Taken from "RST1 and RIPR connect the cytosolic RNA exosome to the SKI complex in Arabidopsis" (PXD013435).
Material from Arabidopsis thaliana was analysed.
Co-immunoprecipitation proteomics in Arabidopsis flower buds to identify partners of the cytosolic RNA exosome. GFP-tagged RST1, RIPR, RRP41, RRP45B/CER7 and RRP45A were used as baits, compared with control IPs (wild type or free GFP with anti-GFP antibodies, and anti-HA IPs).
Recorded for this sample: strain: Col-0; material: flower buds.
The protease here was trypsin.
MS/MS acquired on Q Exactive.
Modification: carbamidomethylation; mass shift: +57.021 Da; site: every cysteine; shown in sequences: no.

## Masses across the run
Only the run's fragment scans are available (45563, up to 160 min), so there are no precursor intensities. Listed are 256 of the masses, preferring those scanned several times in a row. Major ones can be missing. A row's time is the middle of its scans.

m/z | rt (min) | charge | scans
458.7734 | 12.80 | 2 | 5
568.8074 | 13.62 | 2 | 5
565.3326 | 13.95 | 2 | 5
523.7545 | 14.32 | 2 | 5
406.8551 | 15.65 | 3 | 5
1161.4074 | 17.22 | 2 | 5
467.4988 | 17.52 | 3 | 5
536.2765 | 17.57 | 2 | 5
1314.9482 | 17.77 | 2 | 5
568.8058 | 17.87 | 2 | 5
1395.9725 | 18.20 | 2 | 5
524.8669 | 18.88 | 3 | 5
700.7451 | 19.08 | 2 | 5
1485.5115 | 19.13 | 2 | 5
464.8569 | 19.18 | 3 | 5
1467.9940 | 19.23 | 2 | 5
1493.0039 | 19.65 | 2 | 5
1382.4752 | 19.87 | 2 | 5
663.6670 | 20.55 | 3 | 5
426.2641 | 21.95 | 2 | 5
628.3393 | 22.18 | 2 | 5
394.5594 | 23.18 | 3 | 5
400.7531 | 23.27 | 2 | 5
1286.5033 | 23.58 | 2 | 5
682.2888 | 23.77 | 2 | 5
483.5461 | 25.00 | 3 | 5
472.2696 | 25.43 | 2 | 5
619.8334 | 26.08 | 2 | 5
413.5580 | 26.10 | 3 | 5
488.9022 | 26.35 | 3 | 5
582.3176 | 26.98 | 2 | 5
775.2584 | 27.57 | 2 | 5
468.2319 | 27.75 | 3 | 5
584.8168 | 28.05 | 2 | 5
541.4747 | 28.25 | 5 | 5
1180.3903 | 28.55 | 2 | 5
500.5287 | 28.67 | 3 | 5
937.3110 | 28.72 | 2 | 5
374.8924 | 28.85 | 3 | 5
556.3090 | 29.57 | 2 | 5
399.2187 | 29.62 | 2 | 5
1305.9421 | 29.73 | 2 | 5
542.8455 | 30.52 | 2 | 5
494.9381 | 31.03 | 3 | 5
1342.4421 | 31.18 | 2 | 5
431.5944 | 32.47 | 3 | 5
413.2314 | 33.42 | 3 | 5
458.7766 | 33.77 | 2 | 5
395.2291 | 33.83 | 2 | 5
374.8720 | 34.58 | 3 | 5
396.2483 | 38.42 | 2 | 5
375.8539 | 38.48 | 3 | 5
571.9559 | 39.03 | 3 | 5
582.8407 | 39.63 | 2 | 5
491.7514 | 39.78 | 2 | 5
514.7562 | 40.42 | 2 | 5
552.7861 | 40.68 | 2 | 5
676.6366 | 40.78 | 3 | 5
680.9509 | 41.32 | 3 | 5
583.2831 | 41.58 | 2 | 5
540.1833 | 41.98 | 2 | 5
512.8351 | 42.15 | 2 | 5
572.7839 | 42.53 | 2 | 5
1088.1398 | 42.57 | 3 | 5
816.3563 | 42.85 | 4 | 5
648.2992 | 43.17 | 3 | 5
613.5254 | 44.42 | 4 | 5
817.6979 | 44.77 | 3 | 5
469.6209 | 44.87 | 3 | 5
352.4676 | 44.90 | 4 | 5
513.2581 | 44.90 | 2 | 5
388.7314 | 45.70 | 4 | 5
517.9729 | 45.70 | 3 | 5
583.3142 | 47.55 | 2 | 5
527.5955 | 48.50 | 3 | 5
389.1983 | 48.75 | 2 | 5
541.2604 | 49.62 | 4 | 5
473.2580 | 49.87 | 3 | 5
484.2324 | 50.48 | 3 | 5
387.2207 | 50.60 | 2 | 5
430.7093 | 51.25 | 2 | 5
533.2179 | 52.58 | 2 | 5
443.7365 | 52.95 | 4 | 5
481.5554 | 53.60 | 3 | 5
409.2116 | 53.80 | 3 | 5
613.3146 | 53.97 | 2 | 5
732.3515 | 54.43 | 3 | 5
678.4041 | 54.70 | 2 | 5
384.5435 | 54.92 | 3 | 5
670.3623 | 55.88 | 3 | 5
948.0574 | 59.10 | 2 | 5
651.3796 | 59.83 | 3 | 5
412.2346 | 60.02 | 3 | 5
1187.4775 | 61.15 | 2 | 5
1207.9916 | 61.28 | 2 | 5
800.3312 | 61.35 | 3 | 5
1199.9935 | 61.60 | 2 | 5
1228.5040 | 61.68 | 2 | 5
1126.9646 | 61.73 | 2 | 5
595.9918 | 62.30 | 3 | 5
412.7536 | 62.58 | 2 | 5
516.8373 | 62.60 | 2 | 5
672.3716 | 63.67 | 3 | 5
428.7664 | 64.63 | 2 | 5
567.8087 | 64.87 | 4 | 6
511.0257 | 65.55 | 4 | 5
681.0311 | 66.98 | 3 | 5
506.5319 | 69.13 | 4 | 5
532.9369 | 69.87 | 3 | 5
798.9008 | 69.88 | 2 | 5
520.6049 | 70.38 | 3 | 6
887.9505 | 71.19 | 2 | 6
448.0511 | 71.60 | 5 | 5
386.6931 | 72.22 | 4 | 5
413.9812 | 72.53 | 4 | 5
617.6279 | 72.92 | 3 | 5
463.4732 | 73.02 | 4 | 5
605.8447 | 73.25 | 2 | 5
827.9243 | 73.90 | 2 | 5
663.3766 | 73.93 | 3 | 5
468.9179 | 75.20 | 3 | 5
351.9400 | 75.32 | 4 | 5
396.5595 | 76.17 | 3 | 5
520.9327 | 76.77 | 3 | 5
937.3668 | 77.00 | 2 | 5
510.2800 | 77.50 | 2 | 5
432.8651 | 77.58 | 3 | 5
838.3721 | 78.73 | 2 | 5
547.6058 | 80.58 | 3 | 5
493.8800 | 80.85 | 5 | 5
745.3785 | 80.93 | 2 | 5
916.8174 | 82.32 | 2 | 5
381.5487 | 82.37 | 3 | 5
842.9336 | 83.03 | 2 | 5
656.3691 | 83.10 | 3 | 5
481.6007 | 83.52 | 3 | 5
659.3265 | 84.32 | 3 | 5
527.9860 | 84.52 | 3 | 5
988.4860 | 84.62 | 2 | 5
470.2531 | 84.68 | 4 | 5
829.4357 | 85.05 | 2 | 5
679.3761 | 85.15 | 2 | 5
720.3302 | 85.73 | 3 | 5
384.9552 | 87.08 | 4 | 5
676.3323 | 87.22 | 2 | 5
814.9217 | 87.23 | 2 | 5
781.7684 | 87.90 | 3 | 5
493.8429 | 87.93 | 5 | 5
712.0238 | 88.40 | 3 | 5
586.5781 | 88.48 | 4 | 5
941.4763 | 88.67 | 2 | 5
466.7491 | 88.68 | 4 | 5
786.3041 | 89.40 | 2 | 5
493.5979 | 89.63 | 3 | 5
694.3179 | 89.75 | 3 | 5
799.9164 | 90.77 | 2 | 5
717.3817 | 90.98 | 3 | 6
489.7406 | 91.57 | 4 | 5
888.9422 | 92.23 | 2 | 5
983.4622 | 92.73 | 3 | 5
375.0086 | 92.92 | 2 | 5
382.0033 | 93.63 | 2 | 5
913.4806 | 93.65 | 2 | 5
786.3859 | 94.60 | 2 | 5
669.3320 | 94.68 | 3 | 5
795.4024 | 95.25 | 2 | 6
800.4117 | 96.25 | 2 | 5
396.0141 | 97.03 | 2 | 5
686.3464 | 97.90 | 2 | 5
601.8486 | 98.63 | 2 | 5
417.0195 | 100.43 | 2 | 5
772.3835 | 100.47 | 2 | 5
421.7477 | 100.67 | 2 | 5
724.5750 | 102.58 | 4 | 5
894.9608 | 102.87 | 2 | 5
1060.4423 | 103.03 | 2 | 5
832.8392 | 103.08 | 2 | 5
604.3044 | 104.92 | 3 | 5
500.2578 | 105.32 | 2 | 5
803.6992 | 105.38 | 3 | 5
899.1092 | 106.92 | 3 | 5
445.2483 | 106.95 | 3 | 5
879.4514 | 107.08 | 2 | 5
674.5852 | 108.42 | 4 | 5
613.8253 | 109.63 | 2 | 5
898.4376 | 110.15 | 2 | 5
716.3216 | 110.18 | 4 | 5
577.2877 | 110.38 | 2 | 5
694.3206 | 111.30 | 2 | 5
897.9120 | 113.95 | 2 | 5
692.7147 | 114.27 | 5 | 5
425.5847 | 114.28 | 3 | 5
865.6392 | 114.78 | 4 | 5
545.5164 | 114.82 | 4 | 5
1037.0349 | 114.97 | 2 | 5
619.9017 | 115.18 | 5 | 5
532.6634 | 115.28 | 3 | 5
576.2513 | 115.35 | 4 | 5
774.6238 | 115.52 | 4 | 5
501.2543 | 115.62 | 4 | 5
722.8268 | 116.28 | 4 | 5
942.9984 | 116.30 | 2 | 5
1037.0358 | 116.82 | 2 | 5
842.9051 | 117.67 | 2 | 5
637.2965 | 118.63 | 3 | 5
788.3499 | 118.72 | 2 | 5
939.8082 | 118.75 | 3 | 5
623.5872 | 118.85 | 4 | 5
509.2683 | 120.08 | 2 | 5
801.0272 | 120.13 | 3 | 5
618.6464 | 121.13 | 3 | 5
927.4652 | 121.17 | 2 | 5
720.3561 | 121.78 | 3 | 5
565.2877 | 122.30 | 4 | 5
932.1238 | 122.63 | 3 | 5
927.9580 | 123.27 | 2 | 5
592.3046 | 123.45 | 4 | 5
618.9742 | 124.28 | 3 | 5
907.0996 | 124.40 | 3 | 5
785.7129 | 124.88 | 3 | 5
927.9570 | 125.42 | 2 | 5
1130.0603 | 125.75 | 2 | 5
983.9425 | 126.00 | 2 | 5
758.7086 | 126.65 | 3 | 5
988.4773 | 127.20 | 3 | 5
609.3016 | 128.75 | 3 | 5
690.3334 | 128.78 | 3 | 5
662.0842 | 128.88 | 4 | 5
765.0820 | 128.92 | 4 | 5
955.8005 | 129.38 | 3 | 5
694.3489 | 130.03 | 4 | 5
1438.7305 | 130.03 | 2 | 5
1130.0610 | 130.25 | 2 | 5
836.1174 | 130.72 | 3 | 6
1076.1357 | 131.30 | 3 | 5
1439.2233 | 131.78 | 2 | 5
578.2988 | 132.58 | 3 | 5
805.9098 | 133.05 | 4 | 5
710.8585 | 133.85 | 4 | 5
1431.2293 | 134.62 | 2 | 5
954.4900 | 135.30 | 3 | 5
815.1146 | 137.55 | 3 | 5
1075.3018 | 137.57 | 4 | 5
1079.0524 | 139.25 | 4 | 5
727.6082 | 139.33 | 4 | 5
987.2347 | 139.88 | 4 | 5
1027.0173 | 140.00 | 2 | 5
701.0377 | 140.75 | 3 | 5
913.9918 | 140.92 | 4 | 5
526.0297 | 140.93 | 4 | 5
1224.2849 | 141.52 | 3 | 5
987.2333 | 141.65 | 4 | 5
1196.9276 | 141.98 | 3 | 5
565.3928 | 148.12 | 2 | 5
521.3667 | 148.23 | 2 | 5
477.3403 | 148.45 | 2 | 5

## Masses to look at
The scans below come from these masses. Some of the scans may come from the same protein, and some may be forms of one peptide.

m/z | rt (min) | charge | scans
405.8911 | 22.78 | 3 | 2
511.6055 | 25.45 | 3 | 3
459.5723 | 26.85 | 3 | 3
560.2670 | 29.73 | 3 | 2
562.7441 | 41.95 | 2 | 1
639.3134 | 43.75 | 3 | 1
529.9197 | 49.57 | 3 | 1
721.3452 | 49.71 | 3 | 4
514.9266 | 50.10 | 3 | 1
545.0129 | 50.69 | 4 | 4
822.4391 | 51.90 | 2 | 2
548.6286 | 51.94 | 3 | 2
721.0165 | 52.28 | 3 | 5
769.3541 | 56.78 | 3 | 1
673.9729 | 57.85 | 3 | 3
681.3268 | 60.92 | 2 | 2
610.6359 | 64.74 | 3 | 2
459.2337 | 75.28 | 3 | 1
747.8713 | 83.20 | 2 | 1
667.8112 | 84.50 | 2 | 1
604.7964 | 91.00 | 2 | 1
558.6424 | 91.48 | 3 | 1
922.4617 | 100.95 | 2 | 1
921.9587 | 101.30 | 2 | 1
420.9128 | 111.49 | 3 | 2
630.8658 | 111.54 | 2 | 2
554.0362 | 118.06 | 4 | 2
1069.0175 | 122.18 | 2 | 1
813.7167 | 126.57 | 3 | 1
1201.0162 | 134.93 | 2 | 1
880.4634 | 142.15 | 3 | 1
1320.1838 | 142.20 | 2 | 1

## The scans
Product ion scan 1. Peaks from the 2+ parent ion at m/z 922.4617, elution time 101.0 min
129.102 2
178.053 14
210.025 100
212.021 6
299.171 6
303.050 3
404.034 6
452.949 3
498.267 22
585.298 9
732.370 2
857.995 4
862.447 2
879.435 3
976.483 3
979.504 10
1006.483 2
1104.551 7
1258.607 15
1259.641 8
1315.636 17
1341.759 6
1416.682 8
Peptide call: IGQQTGPGPQFFSPPER at M+1 [99%]
Protein: Proline-rich cell wall protein-like (At5g53330, Q8LG11)
Matched peaks:
129.102 2 ?
178.053 14 ?
210.025 100 ?
212.021 6 ?
299.171 6 b3
303.050 3 ?
404.034 6 ?
452.949 3 ?
498.267 22 y4
585.298 9 b6
732.370 2 y6
857.995 4 ?
862.447 2 ?
879.435 3 y7
976.483 3 ?
979.504 10 ?
1006.483 2 ?
1104.551 7 y9
1258.607 15 b12
1259.641 8 ?
1315.636 17 y12
1341.759 6 ?
1416.682 8 y13

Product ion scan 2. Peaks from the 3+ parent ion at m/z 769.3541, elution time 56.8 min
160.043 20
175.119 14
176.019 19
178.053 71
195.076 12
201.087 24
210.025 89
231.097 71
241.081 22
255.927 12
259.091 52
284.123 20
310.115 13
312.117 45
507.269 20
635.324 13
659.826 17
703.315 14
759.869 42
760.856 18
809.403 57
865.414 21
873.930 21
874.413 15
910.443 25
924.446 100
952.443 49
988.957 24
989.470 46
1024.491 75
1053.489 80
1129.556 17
Peptide call: EEAETEVAEHKTSTEQGFQR [99%]
Protein: V-type proton ATPase subunit G2 (VHA-G2, O82629)
Matched peaks:
160.043 20 ?
175.119 14 y1
176.019 19 ?
178.053 71 ?
195.076 12 ?
201.087 24 internal EA
210.025 89 ?
231.097 71 a2
241.081 22 b2-H2O
255.927 12 ?
259.091 52 b2
284.123 20 ?
310.115 13 ?
312.117 45 b3-H2O
507.269 20 y4
635.324 13 y5
659.826 17 y11(2+)
703.315 14 ?
759.869 42 y13(2+)
760.856 18 ?
809.403 57 y14(2+)
865.414 21 y7
873.930 21 y15(2+)
874.413 15 ?
910.443 25 ?
924.446 100 y16(2+)
952.443 49 y8
988.957 24 y17(2+)
989.470 46 ?
1024.491 75 y18(2+)
1053.489 80 y9
1129.556 17 ?

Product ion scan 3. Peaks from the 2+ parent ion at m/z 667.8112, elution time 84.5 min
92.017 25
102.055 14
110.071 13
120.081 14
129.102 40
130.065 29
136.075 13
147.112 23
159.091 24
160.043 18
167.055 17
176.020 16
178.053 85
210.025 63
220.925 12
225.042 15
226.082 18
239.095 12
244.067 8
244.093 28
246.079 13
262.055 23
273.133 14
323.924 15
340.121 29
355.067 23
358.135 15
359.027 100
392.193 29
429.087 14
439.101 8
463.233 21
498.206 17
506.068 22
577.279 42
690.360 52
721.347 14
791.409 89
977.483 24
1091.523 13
Peptide call: ENNWTLNANMK [99%]
Protein: Outer envelope pore protein 21B, chloroplastic (OEP21B, Q9FPG2)
Matched peaks:
92.017 25 ?
102.055 14 a1
110.071 13 ?
120.081 14 ?
129.102 40 y1-H2O
130.065 29 ?
136.075 13 ?
147.112 23 y1
159.091 24 W immonium
160.043 18 ?
167.055 17 ?
176.020 16 ?
178.053 85 ?
210.025 63 ?
220.925 12 ?
225.042 15 ?
226.082 18 b2-H2O
239.095 12 ?
244.067 8 ?
244.093 28 b2
246.079 13 ?
262.055 23 ?
273.133 14 ?
323.924 15 ?
340.121 29 b3-H2O
355.067 23 ?
358.135 15 b3
359.027 100 ?
392.193 29 y3
429.087 14 ?
439.101 8 ?
463.233 21 y4
498.206 17 ?
506.068 22 ?
577.279 42 y5
690.360 52 y6
721.347 14 ?
791.409 89 y7
977.483 24 y8
1091.523 13 y9

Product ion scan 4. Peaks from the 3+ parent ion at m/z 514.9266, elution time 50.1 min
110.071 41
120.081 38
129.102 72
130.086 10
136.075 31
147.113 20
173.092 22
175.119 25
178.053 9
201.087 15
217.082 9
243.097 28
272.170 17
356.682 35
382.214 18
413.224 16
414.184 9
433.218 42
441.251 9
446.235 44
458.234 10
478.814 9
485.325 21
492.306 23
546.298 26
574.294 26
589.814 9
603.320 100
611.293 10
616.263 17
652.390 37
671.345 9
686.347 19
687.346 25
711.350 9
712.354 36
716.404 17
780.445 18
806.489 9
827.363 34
Peptide call: TDERNPNIGLGNSR [99%]
Protein: RBR-type E3 ubiquitin transferase (AXX17_At5g59710, A0A178U9G7)
Matched peaks:
110.071 41 ?
120.081 38 ?
129.102 72 ?
130.086 10 ?
136.075 31 ?
147.113 20 ?
173.092 22 ?
175.119 25 y1
178.053 9 ?
201.087 15 ?
217.082 9 b2
243.097 28 ?
272.170 17 ?
356.682 35 ?
382.214 18 ?
413.224 16 ?
414.184 9 b7(2+)
433.218 42 y4
441.251 9 ?
446.235 44 ?
458.234 10 ?
478.814 9 ?
485.325 21 ?
492.306 23 ?
546.298 26 y5
574.294 26 ?
589.814 9 ?
603.320 100 y6
611.293 10 ?
616.263 17 b5
652.390 37 ?
671.345 9 ?
686.347 19 ?
687.346 25 ?
711.350 9 ?
712.354 36 y13-H2O(2+)
716.404 17 y7
780.445 18 ?
806.489 9 ?
827.363 34 b7

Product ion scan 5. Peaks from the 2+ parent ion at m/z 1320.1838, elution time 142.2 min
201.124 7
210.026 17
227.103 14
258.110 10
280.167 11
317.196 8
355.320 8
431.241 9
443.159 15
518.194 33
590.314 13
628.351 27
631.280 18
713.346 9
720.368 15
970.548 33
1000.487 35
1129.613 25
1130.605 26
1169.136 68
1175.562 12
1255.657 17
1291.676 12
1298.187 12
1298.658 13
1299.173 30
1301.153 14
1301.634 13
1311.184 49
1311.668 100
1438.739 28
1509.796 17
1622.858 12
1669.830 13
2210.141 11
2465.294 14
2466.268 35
Peptide call: (+42.01)-MESAGIQQLLAAEREAQQIVNAAR [90%]
Protein: V-type proton ATPase subunit G2 (VHA-G2, O82629)
Matched peaks:
201.124 7 ?
210.026 17 ?
227.103 14 ?
258.110 10 ?
280.167 11 ?
317.196 8 y3
355.320 8 ?
431.241 9 y4
443.159 15 b4-H2O
518.194 33 b5
590.314 13 ?
628.351 27 ?
631.280 18 b6
713.346 9 ?
720.368 15 ?
970.548 33 y9
1000.487 35 b9
1129.613 25 ?
1130.605 26 ?
1169.136 68 y22(2+)
1175.562 12 ?
1255.657 17 b12
1291.676 12 ?
1298.187 12 ?
1298.658 13 ?
1299.173 30 ?
1301.153 14 ?
1301.634 13 ?
1311.184 49 parent-H2O(2+)
1311.668 100 parent-NH3(2+)
1438.739 28 y13-NH3
1509.796 17 y14-NH3
1622.858 12 y15-NH3
1669.830 13 b15
2210.141 11 ?
2465.294 14 b23
2466.268 35 ?

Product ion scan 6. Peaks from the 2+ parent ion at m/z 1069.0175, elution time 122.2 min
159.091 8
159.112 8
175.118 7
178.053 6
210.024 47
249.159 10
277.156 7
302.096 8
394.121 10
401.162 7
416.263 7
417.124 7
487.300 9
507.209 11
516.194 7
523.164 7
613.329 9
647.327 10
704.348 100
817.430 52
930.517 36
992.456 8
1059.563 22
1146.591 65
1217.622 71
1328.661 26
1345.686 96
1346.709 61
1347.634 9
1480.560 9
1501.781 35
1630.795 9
Peptide call: IYDDEGVQASELIGCAQIR [99%]
Protein: Synaptotagmin-5 (SYT5, Q8L706)
Matched peaks:
159.091 8 ?
159.112 8 ?
175.118 7 y1
178.053 6 ?
210.024 47 ?
249.159 10 a2
277.156 7 b2
302.096 8 internal DEG
394.121 10 internal YDD
401.162 7 ?
416.263 7 y3
417.124 7 internal DDEG
487.300 9 y4
507.209 11 b4
516.194 7 ?
523.164 7 internal YDDE
613.329 9 ?
647.327 10 y5
704.348 100 y6
817.430 52 y7
930.517 36 y8
992.456 8 ?
1059.563 22 y9
1146.591 65 y10
1217.622 71 y11
1328.661 26 y12-NH3
1345.686 96 y12
1346.709 61 ?
1347.634 9 ?
1480.560 9 ?
1501.781 35 y14
1630.795 9 y15

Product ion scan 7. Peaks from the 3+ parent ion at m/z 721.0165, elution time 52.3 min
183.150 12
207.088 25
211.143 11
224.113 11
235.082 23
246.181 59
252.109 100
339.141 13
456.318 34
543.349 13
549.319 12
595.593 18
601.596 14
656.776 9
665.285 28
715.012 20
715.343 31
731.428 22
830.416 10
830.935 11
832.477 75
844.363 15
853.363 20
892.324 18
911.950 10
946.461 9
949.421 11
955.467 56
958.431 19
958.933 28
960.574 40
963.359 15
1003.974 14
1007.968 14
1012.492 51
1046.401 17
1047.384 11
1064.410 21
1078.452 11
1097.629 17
Peptide call: HNSYTCEATHKTSTSPIVK [99%]
Matched peaks:
183.150 12 internal PI-CO
207.088 25 ?
211.143 11 internal PI
224.113 11 a2
235.082 23 b2-NH3
246.181 59 y2
252.109 100 b2
339.141 13 b3
456.318 34 y4
543.349 13 y5
549.319 12 y10(2+)
595.593 18 ?
601.596 14 ?
656.776 9 b11-NH3(2+)
665.285 28 b11(2+)
715.012 20 parent-H2O(3+)
715.343 31 parent-NH3(3+)
731.428 22 y7
830.416 10 y15(2+)
830.935 11 ?
832.477 75 y8
844.363 15 b15-H2O(2+)
853.363 20 b15(2+)
892.324 18 b7
911.950 10 y16(2+)
946.461 9 y17-H2O(2+)
949.421 11 b17-H2O(2+)
955.467 56 y17(2+)
958.431 19 b17(2+)
958.933 28 b17(2+) 13C
960.574 40 y9
963.359 15 b8
1003.974 14 y18-NH3(2+)
1007.968 14 b18(2+)
1012.492 51 y18(2+)
1046.401 17 b9-H2O
1047.384 11 b9-NH3
1064.410 21 b9
1078.452 11 ?
1097.629 17 y10

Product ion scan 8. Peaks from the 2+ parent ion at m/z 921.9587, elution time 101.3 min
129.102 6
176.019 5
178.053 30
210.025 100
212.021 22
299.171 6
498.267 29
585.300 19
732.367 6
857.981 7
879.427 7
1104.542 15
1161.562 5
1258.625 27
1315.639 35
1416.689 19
Peptide call: IGQQTGPGPQFFSPPER [99%]
Protein: Proline-rich cell wall protein-like (At5g53330, Q8LG11)
Matched peaks:
129.102 6 ?
176.019 5 ?
178.053 30 ?
210.025 100 ?
212.021 22 ?
299.171 6 b3
498.267 29 y4
585.300 19 b6
732.367 6 y6
857.981 7 ?
879.427 7 y7
1104.542 15 y9
1161.562 5 y10
1258.625 27 b12
1315.639 35 y12
1416.689 19 y13

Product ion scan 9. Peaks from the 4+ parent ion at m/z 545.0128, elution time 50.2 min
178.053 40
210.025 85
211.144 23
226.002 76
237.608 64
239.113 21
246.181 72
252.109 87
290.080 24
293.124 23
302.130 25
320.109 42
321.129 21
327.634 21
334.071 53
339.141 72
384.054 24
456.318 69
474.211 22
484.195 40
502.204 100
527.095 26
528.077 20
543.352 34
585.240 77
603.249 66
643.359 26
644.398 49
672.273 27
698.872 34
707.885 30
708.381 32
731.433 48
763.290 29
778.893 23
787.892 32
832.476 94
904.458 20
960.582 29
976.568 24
Relative to scan 7, this peptide measures about 15.99 Da heavier. Recurring here: scan 7's b2, b3, y2, y4, y5, y7, y8 and y9.
Peptide call: HNSYTCEATH(+15.99)KTSTSPIVK [65%]; another sequence or form [35%]
Matched peaks:
178.053 40 ?
210.025 85 ?
211.144 23 internal PI
226.002 76 ?
237.608 64 ?
239.113 21 ?
246.181 72 y2
252.109 87 b2
290.080 24 internal CE
293.124 23 b5-H2O(2+)
302.130 25 b5(2+)
320.109 42 ?
321.129 21 b3-H2O
327.634 21 ?
334.071 53 ?
339.141 72 b3
384.054 24 ?
456.318 69 y4
474.211 22 a4
484.195 40 b4-H2O
502.204 100 b4
527.095 26 ?
528.077 20 ?
543.352 34 y5
585.240 77 b5-H2O
603.249 66 b5
643.359 26 y12(2+)
644.398 49 y6
672.273 27 ?
698.872 34 y13-H2O(2+)
707.885 30 y13(2+)
708.381 32 y13(2+) 13C
731.433 48 y7
763.290 29 b6
778.893 23 y14-H2O(2+)
787.892 32 y14(2+)
832.476 94 y8
904.458 20 ?
960.582 29 y9
976.568 24 ?

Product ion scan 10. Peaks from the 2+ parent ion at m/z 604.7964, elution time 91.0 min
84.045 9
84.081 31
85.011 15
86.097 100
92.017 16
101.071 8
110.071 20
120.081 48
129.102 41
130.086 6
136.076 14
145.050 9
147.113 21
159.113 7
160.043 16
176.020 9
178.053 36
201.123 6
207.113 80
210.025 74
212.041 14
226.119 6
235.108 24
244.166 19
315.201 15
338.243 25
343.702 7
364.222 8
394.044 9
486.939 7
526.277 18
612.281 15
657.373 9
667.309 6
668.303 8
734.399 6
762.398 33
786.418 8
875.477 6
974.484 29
Peptide call: SFSTEGWVAPK [75%]; another sequence or form [25%]
Protein: 3-oxoacyl-[acyl-carrier-protein] synthase II, chloroplastic (KAS2, Q9C9P4), if the peptide is right
Matched peaks:
84.045 9 E-H2O immonium
84.081 31 K-NH3 immonium
85.011 15 ?
86.097 100 ?
92.017 16 ?
101.071 8 ?
110.071 20 ?
120.081 48 F immonium
129.102 41 y1-H2O
130.086 6 y1-NH3
136.076 14 ?
145.050 9 ?
147.113 21 y1
159.113 7 ?
160.043 16 ?
176.020 9 ?
178.053 36 ?
201.123 6 ?
207.113 80 a2
210.025 74 ?
212.041 14 ?
226.119 6 ?
235.108 24 b2
244.166 19 y2
315.201 15 y3
338.243 25 ?
343.702 7 ?
364.222 8 ?
394.044 9 ?
486.939 7 ?
526.277 18 ?
612.281 15 ?
657.373 9 y6
667.309 6 ?
668.303 8 ?
734.399 6 ?
762.398 33 ?
786.418 8 y7
875.477 6 ?
974.484 29 y9

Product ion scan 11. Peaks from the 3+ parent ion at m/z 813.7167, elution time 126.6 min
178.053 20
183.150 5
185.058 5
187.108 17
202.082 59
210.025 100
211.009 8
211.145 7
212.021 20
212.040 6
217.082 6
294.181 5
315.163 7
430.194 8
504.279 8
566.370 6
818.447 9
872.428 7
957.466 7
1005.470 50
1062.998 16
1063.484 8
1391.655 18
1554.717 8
Peptide call: SNIDPTEQYSDEEIWKSLER [90%]
Protein: ABC transporter C family member 4 (ABCC4, Q7DM58)
Matched peaks:
178.053 20 ?
183.150 5 ?
185.058 5 b2-NH3
187.108 17 ?
202.082 59 b2
210.025 100 ?
211.009 8 ?
211.145 7 ?
212.021 20 ?
212.040 6 ?
217.082 6 ?
294.181 5 ?
315.163 7 b3
430.194 8 b4
504.279 8 y4
566.370 6 ?
818.447 9 y6
872.428 7 ?
957.466 7 ?
1005.470 50 y16(2+)
1062.998 16 y17(2+)
1063.484 8 ?
1391.655 18 y11
1554.717 8 y12

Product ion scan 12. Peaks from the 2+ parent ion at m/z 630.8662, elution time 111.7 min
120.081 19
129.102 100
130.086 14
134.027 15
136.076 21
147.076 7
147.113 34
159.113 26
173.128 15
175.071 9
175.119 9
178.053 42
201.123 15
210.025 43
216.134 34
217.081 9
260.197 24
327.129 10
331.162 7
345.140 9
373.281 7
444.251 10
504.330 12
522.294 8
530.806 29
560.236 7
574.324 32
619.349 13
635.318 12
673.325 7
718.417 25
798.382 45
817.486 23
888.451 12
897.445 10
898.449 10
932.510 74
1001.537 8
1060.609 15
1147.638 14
Peptide call: ISKDVVDMLLK [99%]
Protein: V-type proton ATPase subunit G2 (VHA-G2, O82629)
Matched peaks:
120.081 19 ?
129.102 100 y1-H2O
130.086 14 y1-NH3
134.027 15 ?
136.076 21 ?
147.076 7 ?
147.113 34 y1
159.113 26 ?
173.128 15 a2
175.071 9 ?
175.119 9 ?
178.053 42 ?
201.123 15 b2
210.025 43 ?
216.134 34 internal SK
217.081 9 ?
260.197 24 y2
327.129 10 ?
331.162 7 internal SKD
345.140 9 ?
373.281 7 y3
444.251 10 ?
504.330 12 ?
522.294 8 y9-NH3(2+)
530.806 29 y9(2+)
560.236 7 ?
574.324 32 y10(2+)
619.349 13 y5
635.318 12 ?
673.325 7 ?
718.417 25 y6
798.382 45 ?
817.486 23 y7
888.451 12 b8
897.445 10 ?
898.449 10 ?
932.510 74 y8
1001.537 8 b9
1060.609 15 y9
1147.638 14 y10

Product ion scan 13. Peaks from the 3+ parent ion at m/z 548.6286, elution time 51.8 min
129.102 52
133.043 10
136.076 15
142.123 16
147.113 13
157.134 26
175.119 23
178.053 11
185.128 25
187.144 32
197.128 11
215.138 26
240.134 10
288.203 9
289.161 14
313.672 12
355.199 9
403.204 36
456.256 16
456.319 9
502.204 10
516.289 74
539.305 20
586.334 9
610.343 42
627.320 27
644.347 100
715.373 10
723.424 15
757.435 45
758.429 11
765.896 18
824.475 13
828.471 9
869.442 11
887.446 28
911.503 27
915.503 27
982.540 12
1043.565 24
Peptide call: LTEEKQSAIQLNNR [99%]
Protein: Vesicle-associated protein 1-1 (PVA11, Q8VZ95)
Matched peaks:
129.102 52 ?
133.043 10 ?
136.076 15 ?
142.123 16 ?
147.113 13 ?
157.134 26 internal AI-CO
175.119 23 y1
178.053 11 ?
185.128 25 internal AI
187.144 32 a2
197.128 11 b2-H2O
215.138 26 b2
240.134 10 ?
288.203 9 ?
289.161 14 y2
313.672 12 ?
355.199 9 ?
403.204 36 y3
456.256 16 ?
456.319 9 ?
502.204 10 ?
516.289 74 y4
539.305 20 ?
586.334 9 y10(2+)
610.343 42 ?
627.320 27 y5-NH3
644.347 100 y5
715.373 10 y12(2+)
723.424 15 ?
757.435 45 y6
758.429 11 ?
765.896 18 y13(2+)
824.475 13 ?
828.471 9 y7
869.442 11 b8-H2O
887.446 28 b8
911.503 27 ?
915.503 27 y8
982.540 12 ?
1043.565 24 y9

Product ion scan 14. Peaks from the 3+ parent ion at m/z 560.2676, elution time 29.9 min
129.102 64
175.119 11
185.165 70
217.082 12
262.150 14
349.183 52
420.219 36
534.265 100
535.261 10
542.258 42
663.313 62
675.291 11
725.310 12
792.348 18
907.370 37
Peptide call: VLKNDTTDEENASSR [99%]
Protein: Synaptotagmin-5 (SYT5, Q8L706)
Matched peaks:
129.102 64 ?
175.119 11 y1
185.165 70 a2
217.082 12 internal DT
262.150 14 y2
349.183 52 y3
420.219 36 y4
534.265 100 y5
535.261 10 ?
542.258 42 ?
663.313 62 y6
675.291 11 ?
725.310 12 y13-NH3(2+)
792.348 18 y7
907.370 37 y8

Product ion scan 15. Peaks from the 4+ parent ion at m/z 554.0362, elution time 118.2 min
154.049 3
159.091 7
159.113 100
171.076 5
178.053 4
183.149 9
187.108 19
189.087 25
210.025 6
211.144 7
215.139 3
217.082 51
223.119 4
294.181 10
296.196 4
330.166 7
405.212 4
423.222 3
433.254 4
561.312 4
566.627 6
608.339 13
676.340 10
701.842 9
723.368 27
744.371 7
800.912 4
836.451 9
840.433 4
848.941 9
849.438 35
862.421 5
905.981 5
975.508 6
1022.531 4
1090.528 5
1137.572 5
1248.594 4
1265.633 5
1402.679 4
Peptide call: unassigned

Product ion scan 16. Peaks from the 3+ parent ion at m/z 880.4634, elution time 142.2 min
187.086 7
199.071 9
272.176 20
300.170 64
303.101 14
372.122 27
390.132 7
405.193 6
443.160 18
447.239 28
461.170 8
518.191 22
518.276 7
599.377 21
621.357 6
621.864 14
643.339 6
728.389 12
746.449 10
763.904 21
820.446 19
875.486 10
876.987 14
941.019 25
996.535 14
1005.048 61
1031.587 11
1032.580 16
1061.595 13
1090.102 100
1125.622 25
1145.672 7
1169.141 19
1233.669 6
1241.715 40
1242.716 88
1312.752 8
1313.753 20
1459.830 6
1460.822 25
Peptide call: (+42.01)-MESAGIQQLLAAEREAQQIVNAAR [90%]
Protein: V-type proton ATPase subunit G2 (VHA-G2, O82629)
Matched peaks:
187.086 7 ?
199.071 9 ?
272.176 20 ?
300.170 64 y3-NH3
303.101 14 b2
372.122 27 b3-H2O
390.132 7 b3
405.193 6 ?
443.160 18 b4-H2O
447.239 28 ?
461.170 8 b4
518.191 22 b5
518.276 7 ?
599.377 21 ?
621.357 6 ?
621.864 14 ?
643.339 6 ?
728.389 12 y13(2+)
746.449 10 ?
763.904 21 y14(2+)
820.446 19 y15(2+)
875.486 10 ?
876.987 14 y16(2+)
941.019 25 y17(2+)
996.535 14 y18-NH3(2+)
1005.048 61 y18(2+)
1031.587 11 ?
1032.580 16 ?
1061.595 13 y19(2+)
1090.102 100 y20(2+)
1125.622 25 y21(2+)
1145.672 7 ?
1169.141 19 y22(2+)
1233.669 6 y23(2+)
1241.715 40 ?
1242.716 88 ?
1312.752 8 ?
1313.753 20 ?
1459.830 6 ?
1460.822 25 ?

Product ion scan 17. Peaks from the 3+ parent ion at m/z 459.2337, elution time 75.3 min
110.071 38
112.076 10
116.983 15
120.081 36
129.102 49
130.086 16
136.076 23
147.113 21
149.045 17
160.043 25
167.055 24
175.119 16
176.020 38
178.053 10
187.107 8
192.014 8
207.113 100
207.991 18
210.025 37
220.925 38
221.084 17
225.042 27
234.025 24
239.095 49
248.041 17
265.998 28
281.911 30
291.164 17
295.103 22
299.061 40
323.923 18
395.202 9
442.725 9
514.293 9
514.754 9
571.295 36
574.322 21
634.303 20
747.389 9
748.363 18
Peptide call: SFLGSHIVEDGSK [99%]
Protein: ABC transporter C family member 4 (ABCC4, Q7DM58)
Matched peaks:
110.071 38 H immonium
112.076 10 ?
116.983 15 ?
120.081 36 F immonium
129.102 49 y1-H2O
130.086 16 y1-NH3
136.076 23 ?
147.113 21 y1
149.045 17 ?
160.043 25 ?
167.055 24 ?
175.119 16 ?
176.020 38 ?
178.053 10 ?
187.107 8 ?
192.014 8 ?
207.113 100 a2
207.991 18 ?
210.025 37 ?
220.925 38 ?
221.084 17 ?
225.042 27 ?
234.025 24 ?
239.095 49 ?
248.041 17 ?
265.998 28 ?
281.911 30 ?
291.164 17 y3
295.103 22 ?
299.061 40 ?
323.923 18 ?
395.202 9 internal LGSH
442.725 9 y8(2+)
514.293 9 ?
514.754 9 y10(2+)
571.295 36 y11(2+)
574.322 21 ?
634.303 20 y6
747.389 9 y7
748.363 18 ?

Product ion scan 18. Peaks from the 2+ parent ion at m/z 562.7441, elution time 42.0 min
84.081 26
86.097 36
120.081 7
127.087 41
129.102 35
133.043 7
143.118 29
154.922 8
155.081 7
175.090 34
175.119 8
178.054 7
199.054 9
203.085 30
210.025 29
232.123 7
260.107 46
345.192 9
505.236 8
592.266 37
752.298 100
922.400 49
Peptide call: AMGICSSENR [99%]
Protein: Putative defensin-like protein 169 (At4g10603, Q2V3K0)
Matched peaks:
84.081 26 ?
86.097 36 L/I immonium
120.081 7 ?
127.087 41 ?
129.102 35 ?
133.043 7 C(cam) immonium
143.118 29 ?
154.922 8 ?
155.081 7 ?
175.090 34 a2
175.119 8 y1
178.054 7 ?
199.054 9 ?
203.085 30 b2
210.025 29 ?
232.123 7 ?
260.107 46 b3
345.192 9 ?
505.236 8 y4
592.266 37 y5
752.298 100 y6
922.400 49 y8

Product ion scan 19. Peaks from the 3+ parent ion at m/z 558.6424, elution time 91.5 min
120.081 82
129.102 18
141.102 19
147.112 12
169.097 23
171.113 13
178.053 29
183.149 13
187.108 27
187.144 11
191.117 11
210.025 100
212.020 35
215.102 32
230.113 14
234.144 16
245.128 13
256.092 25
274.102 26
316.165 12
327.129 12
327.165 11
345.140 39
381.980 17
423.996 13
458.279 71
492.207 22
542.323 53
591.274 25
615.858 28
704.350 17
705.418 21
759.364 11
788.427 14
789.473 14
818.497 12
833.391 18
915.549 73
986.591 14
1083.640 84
Peptide call: ESISSSPAVTIREAVK [70%]; another sequence or form [30%]
Protein: Zinc finger (C3HC4-type RING finger) family protein (At3g27330, F4IWG7), if the peptide is right
Matched peaks:
120.081 82 ?
129.102 18 y1-H2O
141.102 19 ?
147.112 12 y1
169.097 23 ?
171.113 13 ?
178.053 29 ?
183.149 13 ?
187.108 27 ?
187.144 11 ?
191.117 11 ?
210.025 100 ?
212.020 35 ?
215.102 32 ?
230.113 14 ?
234.144 16 ?
245.128 13 ?
256.092 25 ?
274.102 26 ?
316.165 12 ?
327.129 12 ?
327.165 11 ?
345.140 39 ?
381.980 17 ?
423.996 13 ?
458.279 71 y8(2+)
492.207 22 ?
542.323 53 y10(2+)
591.274 25 ?
615.858 28 ?
704.350 17 ?
705.418 21 ?
759.364 11 ?
788.427 14 ?
789.473 14 ?
818.497 12 ?
833.391 18 ?
915.549 73 y8
986.591 14 y9
1083.640 84 y10

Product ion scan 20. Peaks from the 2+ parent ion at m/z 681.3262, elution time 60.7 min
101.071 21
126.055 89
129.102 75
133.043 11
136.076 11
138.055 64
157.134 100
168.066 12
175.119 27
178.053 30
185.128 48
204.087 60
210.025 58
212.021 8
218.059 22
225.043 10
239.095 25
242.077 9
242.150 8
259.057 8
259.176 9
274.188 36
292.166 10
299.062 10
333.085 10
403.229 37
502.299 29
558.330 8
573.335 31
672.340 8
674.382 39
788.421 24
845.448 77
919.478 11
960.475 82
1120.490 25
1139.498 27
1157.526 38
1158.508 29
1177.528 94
Peptide call: ALGCDGNTAVEVR [99%]
Protein: ABC transporter C family member 4 (ABCC4, Q7DM58)
Matched peaks:
101.071 21 ?
126.055 89 ?
129.102 75 ?
133.043 11 C(cam) immonium
136.076 11 ?
138.055 64 ?
157.134 100 a2
168.066 12 ?
175.119 27 y1
178.053 30 ?
185.128 48 b2
204.087 60 ?
210.025 58 ?
212.021 8 ?
218.059 22 internal GC
225.043 10 ?
239.095 25 ?
242.077 9 ?
242.150 8 b3
259.057 8 ?
259.176 9 ?
274.188 36 y2
292.166 10 ?
299.062 10 ?
333.085 10 internal GCD
403.229 37 y3
502.299 29 y4
558.330 8 ?
573.335 31 y5
672.340 8 ?
674.382 39 y6
788.421 24 y7
845.448 77 y8
919.478 11 ?
960.475 82 y9
1120.490 25 ?
1139.498 27 ?
1157.526 38 ?
1158.508 29 ?
1177.528 94 y11

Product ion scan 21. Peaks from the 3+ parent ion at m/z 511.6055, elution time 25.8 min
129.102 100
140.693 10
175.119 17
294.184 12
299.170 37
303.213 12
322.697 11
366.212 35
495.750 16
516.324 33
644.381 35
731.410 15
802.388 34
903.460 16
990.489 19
Peptide call: KLEATSGDSGANVKR [99%]
Protein: V-type proton ATPase subunit G2 (VHA-G2, O82629)
Matched peaks:
129.102 100 ?
140.693 10 ?
175.119 17 y1
294.184 12 y5(2+)
299.170 37 ?
303.213 12 y2
322.697 11 y6(2+)
366.212 35 y7(2+)
495.750 16 y10(2+)
516.324 33 y4
644.381 35 y6
731.410 15 y7
802.388 34 b8
903.460 16 y9
990.489 19 y10

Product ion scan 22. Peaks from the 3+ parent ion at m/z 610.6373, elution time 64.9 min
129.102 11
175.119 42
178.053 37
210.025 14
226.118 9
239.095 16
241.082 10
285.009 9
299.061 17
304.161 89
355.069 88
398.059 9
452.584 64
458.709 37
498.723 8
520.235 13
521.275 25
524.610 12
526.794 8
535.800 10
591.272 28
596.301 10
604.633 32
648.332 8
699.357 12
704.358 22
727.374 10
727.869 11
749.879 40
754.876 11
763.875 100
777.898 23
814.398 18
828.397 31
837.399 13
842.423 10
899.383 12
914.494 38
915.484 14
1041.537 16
Peptide call: (+42.01)-SETDRERPLLASEER [99%]
Protein: Metal transporter Nramp4 (NRAMP4, Q9FN18)
Matched peaks:
129.102 11 ?
175.119 42 y1
178.053 37 ?
210.025 14 ?
226.118 9 ?
239.095 16 ?
241.082 10 b2-H2O
285.009 9 ?
299.061 17 ?
304.161 89 y2
355.069 88 ?
398.059 9 ?
452.584 64 ?
458.709 37 b7(2+)
498.723 8 b8-NH3(2+)
520.235 13 y4
521.275 25 ?
524.610 12 y13(3+)
526.794 8 y9-H2O(2+)
535.800 10 y9(2+)
591.272 28 y5
596.301 10 ?
604.633 32 parent-H2O(3+)
648.332 8 ?
699.357 12 b12(2+)
704.358 22 y6
727.374 10 y12-NH3(2+)
727.869 11 y12-NH3(2+) 13C
749.879 40 ?
754.876 11 b13-H2O(2+)
763.875 100 b13(2+)
777.898 23 y13-NH3(2+)
814.398 18 ?
828.397 31 b14(2+)
837.399 13 ?
842.423 10 y14-NH3(2+)
899.383 12 b7-NH3
914.494 38 y8
915.484 14 ?
1041.537 16 ?

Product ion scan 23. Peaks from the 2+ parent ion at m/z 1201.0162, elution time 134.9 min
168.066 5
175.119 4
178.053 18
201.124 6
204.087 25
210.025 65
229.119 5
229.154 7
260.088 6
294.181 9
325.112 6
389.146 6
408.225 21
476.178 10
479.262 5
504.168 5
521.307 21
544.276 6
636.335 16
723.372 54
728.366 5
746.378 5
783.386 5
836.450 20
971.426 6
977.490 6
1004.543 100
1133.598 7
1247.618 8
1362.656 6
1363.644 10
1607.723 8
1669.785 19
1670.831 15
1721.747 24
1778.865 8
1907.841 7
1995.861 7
Peptide call: DGSFSWDDEDNEPALSDINFK [90%]
Protein: ABC transporter C family member 4 (ABCC4, Q7DM58)
Matched peaks:
168.066 5 ?
175.119 4 ?
178.053 18 ?
201.124 6 internal LS
204.087 25 ?
210.025 65 ?
229.119 5 internal DI
229.154 7 ?
260.088 6 b3
294.181 9 y2
325.112 6 ?
389.146 6 b4-H2O
408.225 21 y3
476.178 10 b5-H2O
479.262 5 ?
504.168 5 ?
521.307 21 y4
544.276 6 ?
636.335 16 y5
723.372 54 y6
728.366 5 ?
746.378 5 ?
783.386 5 ?
836.450 20 y7
971.426 6 ?
977.490 6 ?
1004.543 100 y9
1133.598 7 y10
1247.618 8 y11
1362.656 6 y12
1363.644 10 ?
1607.723 8 ?
1669.785 19 ?
1670.831 15 ?
1721.747 24 y15
1778.865 8 ?
1907.841 7 y16
1995.861 7 ?

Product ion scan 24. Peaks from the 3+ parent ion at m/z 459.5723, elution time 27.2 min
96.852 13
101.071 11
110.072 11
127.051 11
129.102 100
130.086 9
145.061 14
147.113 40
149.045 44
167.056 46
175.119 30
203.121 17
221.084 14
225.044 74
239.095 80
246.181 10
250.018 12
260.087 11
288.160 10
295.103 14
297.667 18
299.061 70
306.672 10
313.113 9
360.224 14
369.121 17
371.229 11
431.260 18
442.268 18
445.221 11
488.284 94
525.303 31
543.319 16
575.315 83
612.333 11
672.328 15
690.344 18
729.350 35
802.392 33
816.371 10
Compared with scan 21, the neutral mass is about 156.10 Da lighter. The peaks in common include that scan's b8. Moved by the same mass, divided by the ion's charge: scan 21's y2 to 147.113 (y1 here), y4 to 360.224 (y3 here), y6 to 488.284 (y5 here), y7 to 575.315 (y6 here), y7(2+) to 288.160 (y6(2+) here).
Peptide call: KLEATSGDSGANVK [99%]
Protein: V-type proton ATPase subunit G2 (VHA-G2, O82629)
Matched peaks:
96.852 13 ?
101.071 11 ?
110.072 11 ?
127.051 11 internal SG-H2O
129.102 100 y1-H2O
130.086 9 y1-NH3
145.061 14 internal SG
147.113 40 y1
149.045 44 ?
167.056 46 ?
175.119 30 ?
203.121 17 ?
221.084 14 ?
225.044 74 ?
239.095 80 ?
246.181 10 y2
250.018 12 ?
260.087 11 internal SGD
288.160 10 y6(2+)
295.103 14 ?
297.667 18 ?
299.061 70 ?
306.672 10 b6-H2O(2+)
313.113 9 ?
360.224 14 y3
369.121 17 ?
371.229 11 b3
431.260 18 y4
442.268 18 b4
445.221 11 b9(2+)
488.284 94 y5
525.303 31 b5-H2O
543.319 16 b5
575.315 83 y6
612.333 11 b6-H2O
672.328 15 y7-H2O
690.344 18 y7
729.350 35 y8-H2O
802.392 33 b8
816.371 10 ?

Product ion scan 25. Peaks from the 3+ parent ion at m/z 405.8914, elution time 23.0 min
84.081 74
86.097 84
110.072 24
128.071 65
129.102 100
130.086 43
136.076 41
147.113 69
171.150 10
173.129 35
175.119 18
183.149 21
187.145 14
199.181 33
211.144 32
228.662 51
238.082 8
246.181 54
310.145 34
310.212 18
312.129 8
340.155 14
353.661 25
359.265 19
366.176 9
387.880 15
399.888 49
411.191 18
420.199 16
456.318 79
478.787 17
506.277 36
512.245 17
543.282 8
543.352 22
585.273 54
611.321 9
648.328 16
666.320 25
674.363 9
Peptide call: not identified

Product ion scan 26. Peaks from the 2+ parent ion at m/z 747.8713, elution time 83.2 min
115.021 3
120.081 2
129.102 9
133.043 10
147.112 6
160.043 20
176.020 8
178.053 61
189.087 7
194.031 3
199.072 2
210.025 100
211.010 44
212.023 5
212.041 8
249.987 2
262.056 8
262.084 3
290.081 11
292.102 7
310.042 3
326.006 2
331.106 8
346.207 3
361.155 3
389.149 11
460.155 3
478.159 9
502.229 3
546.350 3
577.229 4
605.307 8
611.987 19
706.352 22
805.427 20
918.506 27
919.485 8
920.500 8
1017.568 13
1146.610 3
Peptide call: STCEVLVTMQAQK [99%]
Protein: Vesicle-associated protein 1-1 (PVA11, Q8VZ95)
Matched peaks:
115.021 3 ?
120.081 2 ?
129.102 9 y1-H2O
133.043 10 C(cam) immonium
147.112 6 y1
160.043 20 ?
176.020 8 ?
178.053 61 ?
189.087 7 b2
194.031 3 ?
199.072 2 ?
210.025 100 ?
211.010 44 ?
212.023 5 ?
212.041 8 ?
249.987 2 ?
262.056 8 ?
262.084 3 ?
290.081 11 ?
292.102 7 ?
310.042 3 ?
326.006 2 ?
331.106 8 b3-H2O
346.207 3 y3
361.155 3 internal TMQ
389.149 11 internal CEV
460.155 3 b4-H2O
478.159 9 b4
502.229 3 internal CEVL
546.350 3 ?
577.229 4 b5
605.307 8 y5
611.987 19 ?
706.352 22 y6
805.427 20 y7
918.506 27 y8
919.485 8 ?
920.500 8 ?
1017.568 13 y9
1146.610 3 y10

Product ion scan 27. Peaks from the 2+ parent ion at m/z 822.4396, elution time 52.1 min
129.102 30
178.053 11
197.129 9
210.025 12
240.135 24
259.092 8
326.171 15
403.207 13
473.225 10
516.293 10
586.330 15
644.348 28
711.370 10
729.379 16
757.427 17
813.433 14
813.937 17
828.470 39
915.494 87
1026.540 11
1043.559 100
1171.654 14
Same neutral mass as scan 13, in a different charge state and at about the same time. The peaks in common include that scan's y3, y4, y5, y6, y7, y8, y9 and y10(2+).
Peptide call: LTEEKQSAIQLNNR [99%]
Protein: Vesicle-associated protein 1-1 (PVA11, Q8VZ95)
Matched peaks:
129.102 30 ?
178.053 11 ?
197.129 9 b2-H2O
210.025 12 ?
240.135 24 ?
259.092 8 internal EE
326.171 15 b3-H2O
403.207 13 y3
473.225 10 b4
516.293 10 y4
586.330 15 y10(2+)
644.348 28 y5
711.370 10 b6-H2O
729.379 16 b6
757.427 17 y6
813.433 14 parent-H2O(2+)
813.937 17 parent-NH3(2+)
828.470 39 y7
915.494 87 y8
1026.540 11 y9-NH3
1043.559 100 y9
1171.654 14 y10

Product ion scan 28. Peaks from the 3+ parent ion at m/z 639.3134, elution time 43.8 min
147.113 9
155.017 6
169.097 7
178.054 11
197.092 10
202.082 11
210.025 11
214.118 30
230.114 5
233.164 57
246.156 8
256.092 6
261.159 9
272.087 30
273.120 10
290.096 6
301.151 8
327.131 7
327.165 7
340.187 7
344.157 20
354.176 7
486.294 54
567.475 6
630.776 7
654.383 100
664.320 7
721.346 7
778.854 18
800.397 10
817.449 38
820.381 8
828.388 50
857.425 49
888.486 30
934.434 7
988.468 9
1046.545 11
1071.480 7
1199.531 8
Peptide call: FIVDNKAGHQENTSEAR [99%]
Protein: Vesicle-associated protein 1-1 (PVA11, Q8VZ95)
Matched peaks:
147.113 9 ?
155.017 6 ?
169.097 7 ?
178.054 11 ?
197.092 10 ?
202.082 11 ?
210.025 11 ?
214.118 30 ?
230.114 5 ?
233.164 57 a2
246.156 8 y2
256.092 6 ?
261.159 9 b2
272.087 30 ?
273.120 10 ?
290.096 6 ?
301.151 8 ?
327.131 7 ?
327.165 7 ?
340.187 7 ?
344.157 20 ?
354.176 7 ?
486.294 54 ?
567.475 6 ?
630.776 7 ?
654.383 100 ?
664.320 7 y12(2+)
721.346 7 y13(2+)
778.854 18 y14(2+)
800.397 10 ?
817.449 38 ?
820.381 8 ?
828.388 50 y15(2+)
857.425 49 ?
888.486 30 ?
934.434 7 ?
988.468 9 ?
1046.545 11 ?
1071.480 7 y9
1199.531 8 y11

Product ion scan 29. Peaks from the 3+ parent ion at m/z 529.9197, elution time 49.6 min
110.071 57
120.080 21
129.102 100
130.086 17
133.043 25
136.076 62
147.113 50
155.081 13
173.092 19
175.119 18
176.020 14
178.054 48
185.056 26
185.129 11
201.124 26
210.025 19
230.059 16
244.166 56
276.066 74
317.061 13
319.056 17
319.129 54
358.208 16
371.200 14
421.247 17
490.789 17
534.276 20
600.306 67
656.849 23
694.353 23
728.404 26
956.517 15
Peptide call: CDIDQDLNQKNPK [99%]
Protein: Outer envelope pore protein 21B, chloroplastic (OEP21B, Q9FPG2)
Matched peaks:
110.071 57 ?
120.080 21 ?
129.102 100 y1-H2O
130.086 17 y1-NH3
133.043 25 a1
136.076 62 ?
147.113 50 y1
155.081 13 ?
173.092 19 ?
175.119 18 ?
176.020 14 ?
178.054 48 ?
185.056 26 ?
185.129 11 ?
201.124 26 ?
210.025 19 ?
230.059 16 ?
244.166 56 y2
276.066 74 b2
317.061 13 ?
319.056 17 ?
319.129 54 ?
358.208 16 y3
371.200 14 ?
421.247 17 y7(2+)
490.789 17 ?
534.276 20 y9-NH3(2+)
600.306 67 y10(2+)
656.849 23 y11(2+)
694.353 23 ?
728.404 26 y6
956.517 15 y8

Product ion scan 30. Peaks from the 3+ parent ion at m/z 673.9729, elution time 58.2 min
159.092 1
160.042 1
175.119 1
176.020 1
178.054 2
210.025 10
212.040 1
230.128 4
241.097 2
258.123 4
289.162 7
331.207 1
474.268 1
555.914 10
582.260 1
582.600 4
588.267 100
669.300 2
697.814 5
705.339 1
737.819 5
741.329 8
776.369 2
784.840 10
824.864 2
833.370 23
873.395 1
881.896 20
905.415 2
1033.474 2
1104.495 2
Peptide call: WAPPSSGGGGASGGGYRNDGGR [90%]
Protein: DEAD-box ATP-dependent RNA helicase 11 (RH11, Q8LA13)
Matched peaks:
159.092 1 W immonium
160.042 1 ?
175.119 1 y1
176.020 1 ?
178.054 2 ?
210.025 10 ?
212.040 1 ?
230.128 4 a2
241.097 2 ?
258.123 4 b2
289.162 7 y3
331.207 1 ?
474.268 1 ?
555.914 10 y19(3+)
582.260 1 ?
582.600 4 ?
588.267 100 y20(3+)
669.300 2 y15(2+)
697.814 5 y16(2+)
705.339 1 ?
737.819 5 ?
741.329 8 y17(2+)
776.369 2 ?
784.840 10 y18(2+)
824.864 2 y19-NH3(2+)
833.370 23 y19(2+)
873.395 1 ?
881.896 20 y20(2+)
905.415 2 ?
1033.474 2 ?
1104.495 2 ?

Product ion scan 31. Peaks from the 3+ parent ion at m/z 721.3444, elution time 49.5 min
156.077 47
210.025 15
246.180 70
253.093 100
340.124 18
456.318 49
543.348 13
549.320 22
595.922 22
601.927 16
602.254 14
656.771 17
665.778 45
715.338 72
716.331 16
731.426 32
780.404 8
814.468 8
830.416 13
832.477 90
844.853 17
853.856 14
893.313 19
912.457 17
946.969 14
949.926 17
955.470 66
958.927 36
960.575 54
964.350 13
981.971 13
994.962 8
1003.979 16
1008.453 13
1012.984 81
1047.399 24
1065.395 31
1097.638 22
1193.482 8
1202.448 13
Compared with scan 7, this peptide measures about 0.98 Da heavier. Shared peaks include that scan's y5, y7, y8, y9, y10, y10(2+), y15(2+) and y17(2+). Moved by the same mass: that scan's b2 to 253.093, b3 to 340.124, b7 to 893.313, b8 to 964.350, b9 to 1065.395.
Peptide call: HN(+0.98)SYTCEATHKTSTSPIVK [99%]
Matched peaks:
156.077 47 ?
210.025 15 ?
246.180 70 y2
253.093 100 b2
340.124 18 b3
456.318 49 y4
543.348 13 y5
549.320 22 y10(2+)
595.922 22 ?
601.927 16 ?
602.254 14 ?
656.771 17 b11-H2O(2+)
665.778 45 b11(2+)
715.338 72 parent-H2O(3+)
716.331 16 ?
731.426 32 y7
780.404 8 ?
814.468 8 y8-H2O
830.416 13 y15(2+)
832.477 90 y8
844.853 17 b15-H2O(2+)
853.856 14 b15(2+)
893.313 19 b7
912.457 17 ?
946.969 14 y17-NH3(2+)
949.926 17 b17-H2O(2+)
955.470 66 y17(2+)
958.927 36 b17(2+)
960.575 54 y9
964.350 13 b8
981.971 13 ?
994.962 8 ?
1003.979 16 y18-H2O(2+)
1008.453 13 b18(2+)
1012.984 81 y18(2+)
1047.399 24 b9-H2O
1065.395 31 b9
1097.638 22 y10
1193.482 8 ?
1202.448 13 b10

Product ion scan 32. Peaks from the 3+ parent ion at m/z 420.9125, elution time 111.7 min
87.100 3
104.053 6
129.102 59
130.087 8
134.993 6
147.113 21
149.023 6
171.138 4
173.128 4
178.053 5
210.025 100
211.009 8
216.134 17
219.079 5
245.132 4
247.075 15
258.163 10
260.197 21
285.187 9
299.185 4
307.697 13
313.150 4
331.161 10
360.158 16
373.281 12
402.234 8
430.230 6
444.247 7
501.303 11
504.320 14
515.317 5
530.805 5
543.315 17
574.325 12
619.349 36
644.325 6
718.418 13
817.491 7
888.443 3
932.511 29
The same neutral mass as scan 12, at another charge and at about the same time. Recurring here: scan 12's y2, y3, y5, y6, y7, y8, y9(2+) and y10(2+).
Peptide call: ISKDVVDMLLK [99%]
Protein: V-type proton ATPase subunit G2 (VHA-G2, O82629)
Matched peaks:
87.100 3 ?
104.053 6 M immonium
129.102 59 y1-H2O
130.087 8 y1-NH3
134.993 6 ?
147.113 21 y1
149.023 6 ?
171.138 4 ?
173.128 4 a2
178.053 5 ?
210.025 100 ?
211.009 8 ?
216.134 17 ?
219.079 5 ?
245.132 4 ?
247.075 15 ?
258.163 10 ?
260.197 21 y2
285.187 9 ?
299.185 4 ?
307.697 13 ?
313.150 4 internal SKD-H2O
331.161 10 internal SKD
360.158 16 internal DML
373.281 12 y3
402.234 8 ?
430.230 6 internal SKDV
444.247 7 b4
501.303 11 ?
504.320 14 y4
515.317 5 a5
530.805 5 y9(2+)
543.315 17 b5
574.325 12 y10(2+)
619.349 36 y5
644.325 6 ?
718.418 13 y6
817.491 7 y7
888.443 3 b8
932.511 29 y8

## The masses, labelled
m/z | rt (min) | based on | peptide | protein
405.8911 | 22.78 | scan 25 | unknown | -
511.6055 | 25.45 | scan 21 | KLEATSGDSGANVKR | VHA-G2
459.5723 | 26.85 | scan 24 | KLEATSGDSGANVK | VHA-G2
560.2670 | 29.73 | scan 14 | VLKNDTTDEENASSR | SYT5
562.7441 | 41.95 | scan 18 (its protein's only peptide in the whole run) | AMGICSSENR | At4g10603 (rests on one peptide)
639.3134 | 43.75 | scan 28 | FIVDNKAGHQENTSEAR | PVA11
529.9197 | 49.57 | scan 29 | CDIDQDLNQKNPK | OEP21B
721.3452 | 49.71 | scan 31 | HN(+0.98)SYTCEATHKTSTSPIVK | -
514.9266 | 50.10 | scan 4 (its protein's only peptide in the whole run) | TDERNPNIGLGNSR | RBR-type E3 ubiquitin transferase (A0A178U9G7) (rests on one peptide)
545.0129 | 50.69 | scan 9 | HNSYTCEATH(+15.99)KTSTSPIVK (uncertain) | -
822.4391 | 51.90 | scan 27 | LTEEKQSAIQLNNR | PVA11
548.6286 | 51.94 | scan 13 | LTEEKQSAIQLNNR | PVA11
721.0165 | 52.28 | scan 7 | HNSYTCEATHKTSTSPIVK | -
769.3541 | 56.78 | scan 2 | EEAETEVAEHKTSTEQGFQR | VHA-G2
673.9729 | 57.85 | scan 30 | WAPPSSGGGGASGGGYRNDGGR | RH11
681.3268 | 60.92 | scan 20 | ALGCDGNTAVEVR | ABCC4
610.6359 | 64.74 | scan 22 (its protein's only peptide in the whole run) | (+42.01)-SETDRERPLLASEER | NRAMP4 (rests on one peptide)
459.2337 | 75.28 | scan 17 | SFLGSHIVEDGSK | ABCC4
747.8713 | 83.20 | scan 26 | STCEVLVTMQAQK | PVA11
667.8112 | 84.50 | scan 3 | ENNWTLNANMK | OEP21B
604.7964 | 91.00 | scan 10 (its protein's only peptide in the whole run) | SFSTEGWVAPK (uncertain) | KAS2, if the peptide is right (rests on one peptide)
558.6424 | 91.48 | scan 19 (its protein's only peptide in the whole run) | ESISSSPAVTIREAVK (uncertain) | Zinc finger (C3HC4-type RING finger) family protein (F4IWG7), if the peptide is right (rests on one peptide)
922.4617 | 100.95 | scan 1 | IGQQTGPGPQFFSPPER at M+1 | Proline-rich cell wall protein-like (Q8LG11)
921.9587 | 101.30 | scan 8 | IGQQTGPGPQFFSPPER | Proline-rich cell wall protein-like (Q8LG11)
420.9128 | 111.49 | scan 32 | ISKDVVDMLLK | VHA-G2
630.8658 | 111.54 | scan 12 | ISKDVVDMLLK | VHA-G2
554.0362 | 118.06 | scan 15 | unknown | -
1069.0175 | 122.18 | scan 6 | IYDDEGVQASELIGCAQIR | SYT5
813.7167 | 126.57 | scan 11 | SNIDPTEQYSDEEIWKSLER | ABCC4
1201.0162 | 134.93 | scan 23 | DGSFSWDDEDNEPALSDINFK | ABCC4
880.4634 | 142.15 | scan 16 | (+42.01)-MESAGIQQLLAAEREAQQIVNAAR | VHA-G2
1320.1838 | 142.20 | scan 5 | (+42.01)-MESAGIQQLLAAEREAQQIVNAAR | VHA-G2

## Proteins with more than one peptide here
- Scans 2, 5, 12, 16, 21, 24 and 32: 5 peptides of V-type proton ATPase subunit G2 (VHA-G2, O82629). These scans cover residues 1-24, 36-70 and 89-99 of its 106 residues.
- Scans 3 and 29: 2 peptides of Outer envelope pore protein 21B, chloroplastic (OEP21B, Q9FPG2). These scans cover residues 99-111 and 148-158 of its 167 residues.
- Scans 6 and 14: 2 peptides of Synaptotagmin-5 (SYT5, Q8L706). These scans cover residues 332-350 and 412-426 of its 560 residues.
- Scans 11, 17, 20 and 23: 4 peptides of ABC transporter C family member 4 (ABCC4, Q7DM58). These scans cover residues 632-665, 915-927 and 1367-1386 of its 1516 residues.
- Scans 13, 26, 27 and 28: 3 peptides of Vesicle-associated protein 1-1 (PVA11, Q8VZ95). These scans cover residues 79-91, 179-195 and 201-214 of its 256 residues.